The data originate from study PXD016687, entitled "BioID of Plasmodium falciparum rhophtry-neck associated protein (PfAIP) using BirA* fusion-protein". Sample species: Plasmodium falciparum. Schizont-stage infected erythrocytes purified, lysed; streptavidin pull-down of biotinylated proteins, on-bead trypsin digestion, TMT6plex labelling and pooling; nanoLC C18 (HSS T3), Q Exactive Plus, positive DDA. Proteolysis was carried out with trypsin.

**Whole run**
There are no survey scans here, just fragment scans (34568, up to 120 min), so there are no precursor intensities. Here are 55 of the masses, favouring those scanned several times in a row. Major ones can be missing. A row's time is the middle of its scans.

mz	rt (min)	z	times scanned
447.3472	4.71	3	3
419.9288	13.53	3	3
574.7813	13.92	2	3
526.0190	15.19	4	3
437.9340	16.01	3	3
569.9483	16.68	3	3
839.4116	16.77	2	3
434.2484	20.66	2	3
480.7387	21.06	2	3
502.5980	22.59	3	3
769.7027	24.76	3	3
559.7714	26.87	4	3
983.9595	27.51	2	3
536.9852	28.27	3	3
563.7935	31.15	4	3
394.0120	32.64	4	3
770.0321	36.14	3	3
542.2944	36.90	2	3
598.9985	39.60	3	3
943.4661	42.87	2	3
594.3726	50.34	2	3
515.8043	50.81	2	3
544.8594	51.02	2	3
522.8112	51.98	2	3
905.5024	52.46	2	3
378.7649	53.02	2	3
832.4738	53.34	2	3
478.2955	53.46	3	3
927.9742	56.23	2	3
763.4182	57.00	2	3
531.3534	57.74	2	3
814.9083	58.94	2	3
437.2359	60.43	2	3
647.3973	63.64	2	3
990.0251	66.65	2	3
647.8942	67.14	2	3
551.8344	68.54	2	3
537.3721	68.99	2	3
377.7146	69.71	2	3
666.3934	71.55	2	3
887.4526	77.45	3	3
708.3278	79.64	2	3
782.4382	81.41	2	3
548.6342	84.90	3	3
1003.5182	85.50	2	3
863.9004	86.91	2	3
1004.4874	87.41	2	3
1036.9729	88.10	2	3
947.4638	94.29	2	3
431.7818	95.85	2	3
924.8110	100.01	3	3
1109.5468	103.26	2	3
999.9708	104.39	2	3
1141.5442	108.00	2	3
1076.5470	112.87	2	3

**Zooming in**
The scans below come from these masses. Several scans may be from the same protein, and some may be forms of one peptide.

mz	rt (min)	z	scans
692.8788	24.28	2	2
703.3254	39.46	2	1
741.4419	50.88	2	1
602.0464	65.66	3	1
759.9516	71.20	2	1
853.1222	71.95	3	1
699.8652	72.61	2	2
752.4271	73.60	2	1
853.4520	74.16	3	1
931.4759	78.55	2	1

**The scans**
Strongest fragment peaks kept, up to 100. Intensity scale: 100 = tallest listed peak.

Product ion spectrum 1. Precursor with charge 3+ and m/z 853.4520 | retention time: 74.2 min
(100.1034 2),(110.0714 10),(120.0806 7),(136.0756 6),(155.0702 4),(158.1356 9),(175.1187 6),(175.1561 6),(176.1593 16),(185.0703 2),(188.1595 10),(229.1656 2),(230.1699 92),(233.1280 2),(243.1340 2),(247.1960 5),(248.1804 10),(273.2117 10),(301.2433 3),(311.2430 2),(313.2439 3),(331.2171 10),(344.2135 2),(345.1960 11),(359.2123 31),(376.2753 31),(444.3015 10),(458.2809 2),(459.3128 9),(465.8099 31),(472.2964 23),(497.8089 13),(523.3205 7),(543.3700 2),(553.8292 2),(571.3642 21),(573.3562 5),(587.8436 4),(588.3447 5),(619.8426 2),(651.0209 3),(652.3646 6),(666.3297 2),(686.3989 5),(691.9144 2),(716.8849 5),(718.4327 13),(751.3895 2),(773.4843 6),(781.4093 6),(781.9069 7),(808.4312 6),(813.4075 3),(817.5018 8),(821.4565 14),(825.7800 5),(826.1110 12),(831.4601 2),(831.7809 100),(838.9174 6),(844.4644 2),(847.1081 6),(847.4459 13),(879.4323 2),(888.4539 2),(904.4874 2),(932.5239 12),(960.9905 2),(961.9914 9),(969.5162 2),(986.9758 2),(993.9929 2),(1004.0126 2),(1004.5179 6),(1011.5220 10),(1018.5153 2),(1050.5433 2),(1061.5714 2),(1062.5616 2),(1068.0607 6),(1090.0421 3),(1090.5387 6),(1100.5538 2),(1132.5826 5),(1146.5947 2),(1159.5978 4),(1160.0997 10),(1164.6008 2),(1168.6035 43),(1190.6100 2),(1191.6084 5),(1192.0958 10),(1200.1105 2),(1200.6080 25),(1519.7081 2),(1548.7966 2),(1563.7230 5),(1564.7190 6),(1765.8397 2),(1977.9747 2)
Annotation: [(120.0806, "Imm-F"), (230.1699, "tag ion"), (331.2171, "a1"), (359.2123, "b1"), (376.2753, "y1"), (444.3015, "a2"), (459.3128, "y2-CH4SO"), (465.8099, "y4-CH4SO++"), (472.2964, "b2"), (497.8089, "y4++"), (543.3700, "a3"), (571.3642, "b3"), (573.3562, "y3-CH4SO"), (587.8436, "y6-CH4SO++"), (588.3447, "y6-CH4SO++ isotope"), (619.8426, "y6++"), (718.4327, "b4"), (781.4093, "y9-CH4SO++"), (781.9069, "y9-CH4SO++ isotope"), (813.4075, "y9++"), (817.5018, "b5"), (831.7809, "parent-CH4SO+++"), (847.1081, "parent-H2O+++"), (847.4459, "parent-NH3+++"), (932.5239, "b6"), (960.9905, "b12++"), (961.9914, "y12-CH4SO++"), (993.9929, "y12++"), (1061.5714, "b7"), (1190.6100, "b8"), (1191.6084, "b8 isotope"), (1563.7230, "b11"), (1564.7190, "b11 isotope")]
Shortlist:
* (+229.16)-EIVFVDEEEEN(+0.98)K(+229.16)NM(+15.99)K(+229.16) picked at isotope +1 (confidence 0.90)
From: Exported protein 3 (PF3D7_1024800, Q8IJF6)

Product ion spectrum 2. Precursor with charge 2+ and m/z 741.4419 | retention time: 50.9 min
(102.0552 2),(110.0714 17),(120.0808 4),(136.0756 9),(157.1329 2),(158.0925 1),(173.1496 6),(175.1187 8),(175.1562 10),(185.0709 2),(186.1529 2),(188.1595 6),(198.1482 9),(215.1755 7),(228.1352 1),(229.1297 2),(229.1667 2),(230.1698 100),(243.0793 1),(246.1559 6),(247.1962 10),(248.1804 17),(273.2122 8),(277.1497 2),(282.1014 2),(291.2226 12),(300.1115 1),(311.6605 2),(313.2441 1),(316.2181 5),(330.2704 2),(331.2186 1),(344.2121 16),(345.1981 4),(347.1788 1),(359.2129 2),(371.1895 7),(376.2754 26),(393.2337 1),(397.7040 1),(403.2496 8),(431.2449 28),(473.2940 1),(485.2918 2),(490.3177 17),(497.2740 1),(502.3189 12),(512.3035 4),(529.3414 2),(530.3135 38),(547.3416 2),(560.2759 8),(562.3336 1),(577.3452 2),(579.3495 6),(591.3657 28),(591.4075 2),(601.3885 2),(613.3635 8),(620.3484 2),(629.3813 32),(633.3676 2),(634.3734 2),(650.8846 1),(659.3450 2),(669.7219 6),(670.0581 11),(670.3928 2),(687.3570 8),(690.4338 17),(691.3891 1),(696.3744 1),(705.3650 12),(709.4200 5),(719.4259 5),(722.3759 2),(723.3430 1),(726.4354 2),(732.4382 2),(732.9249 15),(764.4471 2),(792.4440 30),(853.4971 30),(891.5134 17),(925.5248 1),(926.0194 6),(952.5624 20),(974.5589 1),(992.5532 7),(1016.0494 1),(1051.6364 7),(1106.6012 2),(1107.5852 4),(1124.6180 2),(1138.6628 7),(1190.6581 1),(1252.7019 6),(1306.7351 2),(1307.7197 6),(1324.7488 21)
Annotation: [(136.0756, "Imm-Y"), (230.1698, "tag ion"), (316.2181, "a1"), (344.2121, "b1"), (376.2754, "y1"), (403.2496, "a2"), (431.2449, "b2"), (473.2940, "y2-NH3"), (490.3177, "y2"), (502.3189, "a3"), (512.3035, "b3-H2O"), (530.3135, "b3"), (591.3657, "y3"), (601.3885, "a4"), (629.3813, "b4"), (690.4338, "y4"), (732.4382, "parent-H2O++"), (732.9249, "parent-NH3++"), (764.4471, "a5"), (792.4440, "b5"), (853.4971, "y5"), (891.5134, "b6"), (952.5624, "y6"), (974.5589, "b7-H2O"), (992.5532, "b7"), (1051.6364, "y7"), (1106.6012, "b8"), (1138.6628, "y8")]
Shortlist:
* (+229.16)-NSVVYVTNK(+229.16) (confidence 0.99)
From: Uncharacterized protein (PF3D7_1328300, Q8IE43)

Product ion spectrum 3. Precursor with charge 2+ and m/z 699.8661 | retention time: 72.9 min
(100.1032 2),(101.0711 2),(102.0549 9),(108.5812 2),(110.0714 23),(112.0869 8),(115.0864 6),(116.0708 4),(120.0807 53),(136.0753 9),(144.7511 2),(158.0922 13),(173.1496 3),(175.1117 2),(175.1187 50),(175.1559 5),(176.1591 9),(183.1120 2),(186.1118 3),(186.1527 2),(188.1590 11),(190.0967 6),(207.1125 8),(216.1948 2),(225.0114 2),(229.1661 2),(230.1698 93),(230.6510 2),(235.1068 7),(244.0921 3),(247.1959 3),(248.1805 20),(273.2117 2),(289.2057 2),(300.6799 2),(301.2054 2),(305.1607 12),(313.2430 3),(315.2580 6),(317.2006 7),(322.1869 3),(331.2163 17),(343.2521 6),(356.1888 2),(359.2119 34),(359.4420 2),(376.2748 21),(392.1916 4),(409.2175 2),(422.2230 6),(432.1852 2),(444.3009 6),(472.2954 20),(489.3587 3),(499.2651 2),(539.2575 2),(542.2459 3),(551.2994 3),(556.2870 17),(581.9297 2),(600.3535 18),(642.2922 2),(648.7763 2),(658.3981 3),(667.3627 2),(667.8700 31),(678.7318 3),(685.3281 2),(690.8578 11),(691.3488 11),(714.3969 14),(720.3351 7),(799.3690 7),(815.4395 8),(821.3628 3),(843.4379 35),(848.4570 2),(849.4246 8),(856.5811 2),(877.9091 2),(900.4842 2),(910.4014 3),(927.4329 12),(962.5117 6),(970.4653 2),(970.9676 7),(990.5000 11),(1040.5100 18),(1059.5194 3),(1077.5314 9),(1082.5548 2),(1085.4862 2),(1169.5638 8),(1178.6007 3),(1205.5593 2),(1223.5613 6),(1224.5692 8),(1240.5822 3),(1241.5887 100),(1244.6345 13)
Annotation: [(101.0711, "Imm-Q"), (102.0549, "Imm-E"), (112.0869, "Imm-R-NH3"), (120.0807, "Imm-F"), (158.0922, "y1-NH3"), (175.1187, "y1"), (207.1125, "int(FS-CO)"), (230.1698, "tag ion"), (235.1068, "int(FS)"), (244.0921, "int(NE)"), (305.1607, "y2-NH3"), (322.1869, "y2"), (331.2163, "a1"), (356.1888, "int(IQN)"), (359.2119, "b1"), (392.1916, "y3-NH3"), (409.2175, "y3"), (444.3009, "a2"), (472.2954, "b2"), (539.2575, "y4-NH3"), (556.2870, "y4"), (600.3535, "b3"), (685.3281, "y5"), (690.8578, "parent-H2O++"), (691.3488, "parent-NH3++"), (714.3969, "b4"), (799.3690, "y6"), (815.4395, "a5"), (843.4379, "b5"), (910.4014, "y7-NH3"), (927.4329, "y7"), (962.5117, "a6"), (990.5000, "b6"), (1040.5100, "y8"), (1059.5194, "b7-H2O"), (1077.5314, "b7")]
Shortlist:
* (+229.16)-EIQNEFSFR (confidence 0.99)
From: Exported protein 3 (PF3D7_1024800, Q8IJF6)

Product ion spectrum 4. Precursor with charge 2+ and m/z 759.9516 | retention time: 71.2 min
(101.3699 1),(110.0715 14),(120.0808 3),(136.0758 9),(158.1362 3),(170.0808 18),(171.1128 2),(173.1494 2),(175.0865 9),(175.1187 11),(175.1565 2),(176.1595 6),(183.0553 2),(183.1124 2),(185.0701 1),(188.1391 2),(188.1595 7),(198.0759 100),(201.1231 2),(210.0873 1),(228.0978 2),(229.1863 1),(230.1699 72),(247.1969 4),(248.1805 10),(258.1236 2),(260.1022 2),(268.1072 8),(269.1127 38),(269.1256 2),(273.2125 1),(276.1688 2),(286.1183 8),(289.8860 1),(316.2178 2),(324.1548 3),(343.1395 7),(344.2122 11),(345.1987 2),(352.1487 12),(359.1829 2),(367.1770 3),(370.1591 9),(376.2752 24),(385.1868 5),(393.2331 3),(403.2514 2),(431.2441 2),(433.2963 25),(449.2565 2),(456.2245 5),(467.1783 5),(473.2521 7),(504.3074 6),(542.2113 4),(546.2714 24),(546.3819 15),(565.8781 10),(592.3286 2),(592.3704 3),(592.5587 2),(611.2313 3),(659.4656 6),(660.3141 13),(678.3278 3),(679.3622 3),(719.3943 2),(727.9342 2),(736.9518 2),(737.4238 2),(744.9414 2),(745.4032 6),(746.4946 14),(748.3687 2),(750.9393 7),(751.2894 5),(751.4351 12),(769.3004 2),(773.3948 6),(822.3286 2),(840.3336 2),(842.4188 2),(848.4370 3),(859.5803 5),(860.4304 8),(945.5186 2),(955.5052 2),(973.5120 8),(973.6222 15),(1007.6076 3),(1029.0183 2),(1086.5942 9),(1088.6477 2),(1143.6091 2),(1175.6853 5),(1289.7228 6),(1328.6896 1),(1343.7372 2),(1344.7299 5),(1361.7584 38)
Annotation: [(230.1699, "tag ion"), (316.2178, "a1"), (344.2122, "b1"), (376.2752, "y1"), (403.2514, "a2"), (431.2441, "b2"), (433.2963, "y2"), (546.2714, "b3"), (546.3819, "y3"), (659.4656, "y4"), (660.3141, "b4"), (745.4032, "a5"), (746.4946, "y5"), (750.9393, "parent-H2O++"), (751.4351, "parent-NH3++"), (773.3948, "b5"), (842.4188, "b6-H2O"), (859.5803, "y6"), (860.4304, "b6"), (945.5186, "a7"), (955.5052, "b7-H2O"), (973.5120, "b7"), (973.6222, "y7"), (1086.5942, "b8"), (1088.6477, "y8"), (1143.6091, "b9"), (1175.6853, "y9")]
Shortlist:
* (+229.16)-NSDNISLLGK(+229.16) (confidence 0.99)
From: Exported protein 3 (PF3D7_1024800, Q8IJF6)

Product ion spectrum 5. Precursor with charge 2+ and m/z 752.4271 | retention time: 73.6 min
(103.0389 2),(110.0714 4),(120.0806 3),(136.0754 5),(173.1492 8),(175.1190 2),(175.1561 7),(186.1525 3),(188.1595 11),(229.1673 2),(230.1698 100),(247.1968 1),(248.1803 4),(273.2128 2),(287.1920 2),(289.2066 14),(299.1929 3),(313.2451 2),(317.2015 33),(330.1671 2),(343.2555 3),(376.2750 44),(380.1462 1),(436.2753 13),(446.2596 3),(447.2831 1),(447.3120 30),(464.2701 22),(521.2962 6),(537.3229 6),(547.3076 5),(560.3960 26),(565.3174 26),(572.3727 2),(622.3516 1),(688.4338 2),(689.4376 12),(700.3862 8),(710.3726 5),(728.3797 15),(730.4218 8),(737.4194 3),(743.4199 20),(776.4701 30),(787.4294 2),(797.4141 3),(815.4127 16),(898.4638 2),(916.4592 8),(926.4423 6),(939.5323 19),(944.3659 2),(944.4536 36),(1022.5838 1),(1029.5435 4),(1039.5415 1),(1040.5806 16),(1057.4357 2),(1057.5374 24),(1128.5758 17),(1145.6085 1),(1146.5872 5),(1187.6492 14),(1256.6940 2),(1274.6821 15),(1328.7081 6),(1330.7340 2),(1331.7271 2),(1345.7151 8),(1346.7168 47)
Annotation: [(120.0806, "Imm-F"), (136.0754, "Imm-Y"), (230.1698, "tag ion"), (289.2066, "a1"), (317.2015, "b1"), (330.1671, "int(SEL)"), (376.2750, "y1"), (380.1462, "int(YSE)"), (436.2753, "a2"), (446.2596, "b2-H2O"), (447.3120, "y2"), (464.2701, "b2"), (537.3229, "a3"), (547.3076, "b3-H2O"), (560.3960, "y3"), (565.3174, "b3"), (689.4376, "y4"), (700.3862, "a4"), (710.3726, "b4-H2O"), (728.3797, "b4"), (743.4199, "parent-H2O++"), (776.4701, "y5"), (815.4127, "b5"), (916.4592, "a6"), (926.4423, "b6-H2O"), (939.5323, "y6"), (944.4536, "b6"), (1029.5435, "a7"), (1040.5806, "y7"), (1057.5374, "b7"), (1128.5758, "b8"), (1187.6492, "y8")]
Shortlist:
* (+229.16)-SFTYSELAK(+229.16) (confidence 0.99)
From: Uncharacterized protein (PF3D7_1328300, Q8IE43)

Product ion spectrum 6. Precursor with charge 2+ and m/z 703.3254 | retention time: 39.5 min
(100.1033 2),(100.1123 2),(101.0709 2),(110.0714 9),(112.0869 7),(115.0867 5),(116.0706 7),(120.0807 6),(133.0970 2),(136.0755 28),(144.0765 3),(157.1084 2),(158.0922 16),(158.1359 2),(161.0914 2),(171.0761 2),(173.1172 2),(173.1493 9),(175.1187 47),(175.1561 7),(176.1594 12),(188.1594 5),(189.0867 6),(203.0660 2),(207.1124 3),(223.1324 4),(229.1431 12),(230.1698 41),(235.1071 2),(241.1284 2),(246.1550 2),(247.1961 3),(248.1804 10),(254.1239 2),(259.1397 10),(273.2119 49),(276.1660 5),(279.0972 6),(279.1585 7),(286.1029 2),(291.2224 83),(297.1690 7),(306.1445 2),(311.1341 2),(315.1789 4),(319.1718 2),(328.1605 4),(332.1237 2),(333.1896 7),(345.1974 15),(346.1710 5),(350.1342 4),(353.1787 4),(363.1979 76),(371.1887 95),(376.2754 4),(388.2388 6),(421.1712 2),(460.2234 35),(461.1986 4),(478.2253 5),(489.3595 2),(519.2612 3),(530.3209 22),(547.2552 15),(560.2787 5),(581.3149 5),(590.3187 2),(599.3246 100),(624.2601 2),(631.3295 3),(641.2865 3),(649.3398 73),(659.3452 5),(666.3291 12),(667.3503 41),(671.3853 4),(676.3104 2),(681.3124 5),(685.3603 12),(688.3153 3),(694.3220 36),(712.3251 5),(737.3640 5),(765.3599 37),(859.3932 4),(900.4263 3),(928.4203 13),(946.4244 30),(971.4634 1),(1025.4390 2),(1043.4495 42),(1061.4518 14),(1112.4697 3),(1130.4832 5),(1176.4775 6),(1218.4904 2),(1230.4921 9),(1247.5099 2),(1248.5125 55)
Annotation: [(112.0869, "Imm-R-NH3"), (120.0807, "Imm-F"), (136.0755, "Imm-Y"), (157.1084, "y1-H2O"), (158.0922, "y1-NH3"), (175.1187, "y1"), (230.1698, "tag ion"), (259.1397, "y2-NH3"), (276.1660, "y2"), (306.1445, "int(SFA)"), (332.1237, "int(DSF-H2O)"), (345.1974, "b1"), (346.1710, "y3-NH3"), (350.1342, "int(DSF)"), (363.1979, "y3"), (421.1712, "int(DSFA)"), (460.2234, "b2"), (461.1986, "y4-NH3"), (478.2253, "y4"), (519.2612, "a3"), (547.2552, "b3"), (624.2601, "y5-NH3"), (641.2865, "y5"), (666.3291, "a4"), (676.3104, "b4-H2O"), (694.3220, "b4"), (712.3251, "y6"), (737.3640, "a5"), (765.3599, "b5"), (859.3932, "y7"), (900.4263, "a6"), (928.4203, "b6"), (946.4244, "y8"), (1025.4390, "b7-H2O"), (1043.4495, "b7"), (1061.4518, "y9"), (1112.4697, "b8-H2O"), (1130.4832, "b8")]
Shortlist:
* (+229.16)-DDSFAYDSTR (confidence 0.99)
From: Exported protein 3 (PF3D7_1024800, Q8IJF6)

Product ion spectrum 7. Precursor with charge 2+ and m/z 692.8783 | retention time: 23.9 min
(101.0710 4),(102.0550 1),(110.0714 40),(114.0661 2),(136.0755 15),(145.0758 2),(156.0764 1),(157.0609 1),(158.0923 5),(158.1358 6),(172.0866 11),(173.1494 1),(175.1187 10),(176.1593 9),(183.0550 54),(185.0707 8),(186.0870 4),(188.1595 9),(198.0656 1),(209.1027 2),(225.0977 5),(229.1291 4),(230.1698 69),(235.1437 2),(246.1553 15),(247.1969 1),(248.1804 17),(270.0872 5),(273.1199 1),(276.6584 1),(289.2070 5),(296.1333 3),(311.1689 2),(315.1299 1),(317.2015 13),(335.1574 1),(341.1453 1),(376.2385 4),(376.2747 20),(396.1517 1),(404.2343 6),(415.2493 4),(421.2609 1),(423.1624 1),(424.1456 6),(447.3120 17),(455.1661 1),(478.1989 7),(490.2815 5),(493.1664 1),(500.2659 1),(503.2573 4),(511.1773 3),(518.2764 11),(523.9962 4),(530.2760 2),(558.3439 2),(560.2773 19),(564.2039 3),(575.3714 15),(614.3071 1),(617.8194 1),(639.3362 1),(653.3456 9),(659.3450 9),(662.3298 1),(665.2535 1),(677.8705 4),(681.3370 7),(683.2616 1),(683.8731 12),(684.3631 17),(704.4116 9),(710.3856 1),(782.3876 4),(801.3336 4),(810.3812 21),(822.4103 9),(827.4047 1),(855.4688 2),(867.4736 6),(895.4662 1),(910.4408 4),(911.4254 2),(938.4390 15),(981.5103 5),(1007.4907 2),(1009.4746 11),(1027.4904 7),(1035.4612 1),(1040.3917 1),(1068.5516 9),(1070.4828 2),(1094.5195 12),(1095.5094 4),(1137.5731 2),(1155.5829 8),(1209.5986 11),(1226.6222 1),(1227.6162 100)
Annotation: [(101.0710, "Imm-Q"), (102.0550, "Imm-E"), (136.0755, "Imm-Y"), (230.1698, "tag ion"), (289.2070, "a1"), (317.2015, "b1"), (376.2385, "a2"), (376.2747, "y1"), (404.2343, "b2"), (447.3120, "y2"), (490.2815, "a3"), (500.2659, "b3-H2O"), (518.2764, "b3"), (558.3439, "y3-NH3"), (575.3714, "y3"), (653.3456, "a4"), (681.3370, "b4"), (683.8731, "parent-H2O++"), (684.3631, "parent-NH3++"), (704.4116, "y4"), (782.3876, "a5"), (810.3812, "b5"), (867.4736, "y5"), (910.4408, "a6"), (938.4390, "b6"), (981.5103, "y6"), (1009.4746, "b7"), (1068.5516, "y7")]
Shortlist:
* (+229.16)-SSNYEQAK(+229.16) (confidence 0.99)
From: Exported protein 3 (PF3D7_1024800, Q8IJF6)

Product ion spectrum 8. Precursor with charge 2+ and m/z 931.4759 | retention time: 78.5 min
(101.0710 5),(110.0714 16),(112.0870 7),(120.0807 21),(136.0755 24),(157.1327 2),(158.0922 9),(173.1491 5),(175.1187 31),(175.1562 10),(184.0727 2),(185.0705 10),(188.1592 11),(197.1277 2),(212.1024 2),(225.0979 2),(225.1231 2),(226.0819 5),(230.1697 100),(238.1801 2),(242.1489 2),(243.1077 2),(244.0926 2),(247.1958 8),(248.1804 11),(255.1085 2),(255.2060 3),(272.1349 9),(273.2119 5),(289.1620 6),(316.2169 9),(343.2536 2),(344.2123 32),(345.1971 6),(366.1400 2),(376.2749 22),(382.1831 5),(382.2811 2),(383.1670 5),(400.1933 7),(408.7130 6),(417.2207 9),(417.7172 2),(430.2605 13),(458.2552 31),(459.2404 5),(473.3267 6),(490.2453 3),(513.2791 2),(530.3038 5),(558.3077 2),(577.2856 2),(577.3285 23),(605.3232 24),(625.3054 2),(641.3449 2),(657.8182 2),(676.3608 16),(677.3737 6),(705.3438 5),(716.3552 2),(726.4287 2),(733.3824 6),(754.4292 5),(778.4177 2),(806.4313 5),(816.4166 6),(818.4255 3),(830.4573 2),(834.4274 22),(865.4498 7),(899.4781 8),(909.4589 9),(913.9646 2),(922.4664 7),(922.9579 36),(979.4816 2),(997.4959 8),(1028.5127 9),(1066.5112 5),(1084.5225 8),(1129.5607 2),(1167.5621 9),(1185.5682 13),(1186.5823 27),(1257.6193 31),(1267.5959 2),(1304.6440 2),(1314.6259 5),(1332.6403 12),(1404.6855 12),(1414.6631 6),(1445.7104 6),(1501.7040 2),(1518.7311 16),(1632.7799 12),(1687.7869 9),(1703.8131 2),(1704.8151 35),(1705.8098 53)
Annotation: [(101.0710, "Imm-Q"), (112.0870, "Imm-R-NH3"), (120.0807, "Imm-F"), (136.0755, "Imm-Y"), (158.0922, "y1-NH3"), (175.1187, "y1"), (230.1697, "tag ion"), (242.1489, "int(IQ)"), (243.1077, "int(QN)"), (272.1349, "y2-NH3"), (289.1620, "y2"), (316.2169, "a1"), (344.2123, "b1"), (400.1933, "y3-NH3"), (417.2207, "y3"), (430.2605, "a2"), (458.2552, "b2"), (513.2791, "y4-NH3"), (530.3038, "y4"), (577.3285, "a3"), (605.3232, "b3"), (676.3608, "b4"), (677.3737, "y5"), (716.3552, "b5-NH3"), (733.3824, "b5"), (778.4177, "y6"), (806.4313, "a6"), (816.4166, "b6-H2O"), (834.4274, "b6"), (865.4498, "y7"), (922.4664, "parent-H2O++"), (922.9579, "parent-NH3++"), (979.4816, "b7-H2O"), (997.4959, "b7"), (1028.5127, "y8"), (1066.5112, "b8-H2O"), (1084.5225, "b8"), (1129.5607, "y9"), (1167.5621, "b9-H2O"), (1185.5682, "b9"), (1186.5823, "y10"), (1257.6193, "y11"), (1304.6440, "a10"), (1314.6259, "b10-H2O"), (1332.6403, "b10"), (1404.6855, "y12"), (1445.7104, "b11"), (1501.7040, "y13-NH3"), (1518.7311, "y13")]
Shortlist:
* (+229.16)-NNFAGTYSTFIQNR (confidence 0.99)
From: Erythrocyte membrane-associated antigen (PF3D7_0703500, Q8IC35)

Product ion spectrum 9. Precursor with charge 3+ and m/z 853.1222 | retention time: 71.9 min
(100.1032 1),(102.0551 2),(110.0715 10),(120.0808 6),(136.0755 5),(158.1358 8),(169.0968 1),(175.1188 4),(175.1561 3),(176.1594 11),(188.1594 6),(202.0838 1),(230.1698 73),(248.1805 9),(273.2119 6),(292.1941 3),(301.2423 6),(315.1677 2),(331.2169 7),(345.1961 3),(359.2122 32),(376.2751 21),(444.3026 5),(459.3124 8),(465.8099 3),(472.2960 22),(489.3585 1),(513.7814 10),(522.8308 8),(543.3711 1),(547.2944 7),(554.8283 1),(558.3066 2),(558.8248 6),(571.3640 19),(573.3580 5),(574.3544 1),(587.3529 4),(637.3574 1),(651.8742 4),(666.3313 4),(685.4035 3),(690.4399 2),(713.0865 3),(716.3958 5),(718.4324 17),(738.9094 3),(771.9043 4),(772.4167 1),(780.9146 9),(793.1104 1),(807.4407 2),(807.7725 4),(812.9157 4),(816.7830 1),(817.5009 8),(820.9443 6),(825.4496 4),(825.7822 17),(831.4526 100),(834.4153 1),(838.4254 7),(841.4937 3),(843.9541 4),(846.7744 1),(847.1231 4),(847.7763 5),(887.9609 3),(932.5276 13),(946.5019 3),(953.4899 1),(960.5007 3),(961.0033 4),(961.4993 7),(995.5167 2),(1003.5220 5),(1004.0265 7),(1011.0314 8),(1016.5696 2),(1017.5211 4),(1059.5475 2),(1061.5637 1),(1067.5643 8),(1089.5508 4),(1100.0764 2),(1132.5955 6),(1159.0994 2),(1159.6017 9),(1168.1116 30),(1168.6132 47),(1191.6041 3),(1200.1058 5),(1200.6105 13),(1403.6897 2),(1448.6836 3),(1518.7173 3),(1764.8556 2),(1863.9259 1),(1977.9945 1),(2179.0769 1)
Annotation: [(102.0551, "Imm-E"), (120.0808, "Imm-F"), (230.1698, "tag ion"), (331.2169, "a1"), (359.2122, "b1"), (376.2751, "y1"), (444.3026, "a2"), (459.3124, "y2-CH4SO"), (472.2960, "b2"), (522.8308, "y5-CH4SO++"), (543.3711, "a3"), (554.8283, "y5++"), (571.3640, "b3"), (573.3580, "y3-CH4SO"), (637.3574, "y3"), (690.4399, "a4"), (718.4324, "b4"), (780.9146, "y9-CH4SO++"), (812.9157, "y9++"), (817.5009, "b5"), (831.4526, "parent-CH4SO+++"), (846.7744, "parent-H2O+++"), (932.5276, "b6"), (960.5007, "b12++"), (961.0033, "b12++ isotope"), (961.4993, "b12++ 2nd isotope"), (1017.5211, "b13++"), (1061.5637, "b7")]
Shortlist:
* (+229.16)-EIVFVDEEEENK(+229.16)NM(+15.99)K(+229.16) picked at isotope +1 (confidence 0.99)
From: Exported protein 3 (PF3D7_1024800, Q8IJF6)

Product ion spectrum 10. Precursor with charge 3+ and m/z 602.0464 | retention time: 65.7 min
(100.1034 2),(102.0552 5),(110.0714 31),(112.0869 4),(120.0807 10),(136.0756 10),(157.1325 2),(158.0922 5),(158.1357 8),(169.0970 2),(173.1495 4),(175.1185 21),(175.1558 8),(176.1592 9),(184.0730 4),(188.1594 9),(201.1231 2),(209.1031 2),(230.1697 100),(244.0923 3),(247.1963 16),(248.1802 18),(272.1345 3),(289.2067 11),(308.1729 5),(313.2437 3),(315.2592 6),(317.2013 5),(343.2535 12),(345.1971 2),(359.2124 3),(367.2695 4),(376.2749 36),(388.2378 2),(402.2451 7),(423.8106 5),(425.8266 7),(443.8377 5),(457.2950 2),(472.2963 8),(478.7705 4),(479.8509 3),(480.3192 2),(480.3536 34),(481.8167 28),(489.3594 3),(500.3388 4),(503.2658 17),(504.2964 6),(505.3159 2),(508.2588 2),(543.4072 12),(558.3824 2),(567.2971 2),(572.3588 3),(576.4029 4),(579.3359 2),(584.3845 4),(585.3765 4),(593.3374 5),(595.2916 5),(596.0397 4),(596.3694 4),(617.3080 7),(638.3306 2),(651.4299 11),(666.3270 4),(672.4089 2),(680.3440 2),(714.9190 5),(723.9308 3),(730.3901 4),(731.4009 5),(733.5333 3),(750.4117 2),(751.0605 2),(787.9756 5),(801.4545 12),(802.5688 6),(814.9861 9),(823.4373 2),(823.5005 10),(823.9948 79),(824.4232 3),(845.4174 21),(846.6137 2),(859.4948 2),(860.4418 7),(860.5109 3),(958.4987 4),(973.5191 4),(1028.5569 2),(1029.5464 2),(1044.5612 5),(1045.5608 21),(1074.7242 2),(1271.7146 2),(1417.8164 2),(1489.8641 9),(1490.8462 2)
Annotation: [(230.1697, "tag ion"), (289.2067, "a1"), (317.2013, "b1"), (367.2695, "y2++"), (376.2749, "y1"), (388.2378, "b2"), (423.8106, "y3++"), (480.3536, "y4++"), (503.2658, "b3"), (596.0397, "parent-H2O+++"), (596.3694, "parent-NH3+++"), (617.3080, "b4"), (651.4299, "y7++"), (714.9190, "b9++"), (730.3901, "b5"), (733.5333, "y2"), (845.4174, "b6"), (846.6137, "y3"), (958.4987, "b7"), (1074.7242, "y5")]
Shortlist:
* (+229.16)-SADNIDIIK(+229.16)K(+229.16) (confidence 0.99)
From: Exported protein 3 (PF3D7_1024800, Q8IJF6)

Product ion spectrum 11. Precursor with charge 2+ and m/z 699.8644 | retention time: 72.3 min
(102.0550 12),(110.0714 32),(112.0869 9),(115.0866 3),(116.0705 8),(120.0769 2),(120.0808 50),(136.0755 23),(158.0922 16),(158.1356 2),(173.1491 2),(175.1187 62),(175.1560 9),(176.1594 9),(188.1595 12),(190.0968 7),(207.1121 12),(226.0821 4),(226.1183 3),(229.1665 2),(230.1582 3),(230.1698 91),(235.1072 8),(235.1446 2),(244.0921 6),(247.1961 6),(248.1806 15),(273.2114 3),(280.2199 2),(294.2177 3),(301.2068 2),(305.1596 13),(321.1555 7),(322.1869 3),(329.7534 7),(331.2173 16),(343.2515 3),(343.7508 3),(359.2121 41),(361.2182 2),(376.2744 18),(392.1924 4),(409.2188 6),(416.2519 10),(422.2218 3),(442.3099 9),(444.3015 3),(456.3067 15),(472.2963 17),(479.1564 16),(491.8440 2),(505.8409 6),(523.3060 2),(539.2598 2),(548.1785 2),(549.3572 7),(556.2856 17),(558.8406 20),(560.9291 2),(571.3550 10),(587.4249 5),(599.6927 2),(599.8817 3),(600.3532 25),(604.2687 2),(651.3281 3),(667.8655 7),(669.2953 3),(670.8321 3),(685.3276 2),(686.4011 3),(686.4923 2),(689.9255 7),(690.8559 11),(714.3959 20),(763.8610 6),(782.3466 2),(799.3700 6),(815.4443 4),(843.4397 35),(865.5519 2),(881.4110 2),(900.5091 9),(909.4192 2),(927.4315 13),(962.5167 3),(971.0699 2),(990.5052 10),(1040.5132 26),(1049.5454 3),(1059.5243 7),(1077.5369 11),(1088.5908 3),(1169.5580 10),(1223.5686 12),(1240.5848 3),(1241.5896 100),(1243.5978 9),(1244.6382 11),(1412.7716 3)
The same precursor as scan 3. The peaks in common include that scan's y1, y2, y3, y4, y5, y6, y7 and y8.
Annotation: [(102.0550, "Imm-E"), (112.0869, "Imm-R-NH3"), (120.0808, "Imm-F"), (158.0922, "y1-NH3"), (175.1187, "y1"), (230.1698, "tag ion"), (305.1596, "y2-NH3"), (322.1869, "y2"), (331.2173, "a1"), (359.2121, "b1"), (392.1924, "y3-NH3"), (409.2188, "y3"), (444.3015, "a2"), (472.2963, "b2"), (539.2598, "y4-NH3"), (556.2856, "y4"), (600.3532, "b3"), (685.3276, "y5"), (686.4011, "a4"), (690.8559, "parent-H2O++"), (714.3959, "b4"), (782.3466, "y6-NH3"), (799.3700, "y6"), (815.4443, "a5"), (843.4397, "b5"), (909.4192, "y7-H2O"), (927.4315, "y7"), (962.5167, "a6"), (990.5052, "b6"), (1040.5132, "y8"), (1049.5454, "a7"), (1059.5243, "b7-H2O"), (1077.5369, "b7")]
Shortlist:
* (+229.16)-EIQNEFSFR (confidence 0.99)
From: Exported protein 3 (PF3D7_1024800, Q8IJF6)

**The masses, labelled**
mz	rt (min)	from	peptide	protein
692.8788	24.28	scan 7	(+229.16)-SSNYEQAK(+229.16)	Exported protein 3 (Q8IJF6)
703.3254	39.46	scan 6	(+229.16)-DDSFAYDSTR	Exported protein 3 (Q8IJF6)
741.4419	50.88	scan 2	(+229.16)-NSVVYVTNK(+229.16)	Uncharacterized protein (Q8IE43)
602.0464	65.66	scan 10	(+229.16)-SADNIDIIK(+229.16)K(+229.16)	Exported protein 3 (Q8IJF6)
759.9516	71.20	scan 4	(+229.16)-NSDNISLLGK(+229.16)	Exported protein 3 (Q8IJF6)
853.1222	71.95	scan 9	(+229.16)-EIVFVDEEEENK(+229.16)NM(+15.99)K(+229.16) picked at isotope +1	Exported protein 3 (Q8IJF6)
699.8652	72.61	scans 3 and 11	(+229.16)-EIQNEFSFR	Exported protein 3 (Q8IJF6)
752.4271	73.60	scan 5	(+229.16)-SFTYSELAK(+229.16)	Uncharacterized protein (Q8IE43)
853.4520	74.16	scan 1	(+229.16)-EIVFVDEEEEN(+0.98)K(+229.16)NM(+15.99)K(+229.16) picked at isotope +1	Exported protein 3 (Q8IJF6)
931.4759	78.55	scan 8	(+229.16)-NNFAGTYSTFIQNR	Erythrocyte membrane-associated antigen (Q8IC35)

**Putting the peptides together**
- Scans 1, 3, 4, 6, 7, 9, 10 and 11: 6 peptides of Exported protein 3 (PF3D7_1024800, Q8IJF6). These scans cover residues 61-70, 244-258, 356-365, 442-450, 538-547 and 820-827 of its 1464 residues.
- Scans 2 and 5: 2 peptides of Uncharacterized protein (PF3D7_1328300, Q8IE43). These scans cover residues 257-265 and 275-283 of its 332 residues.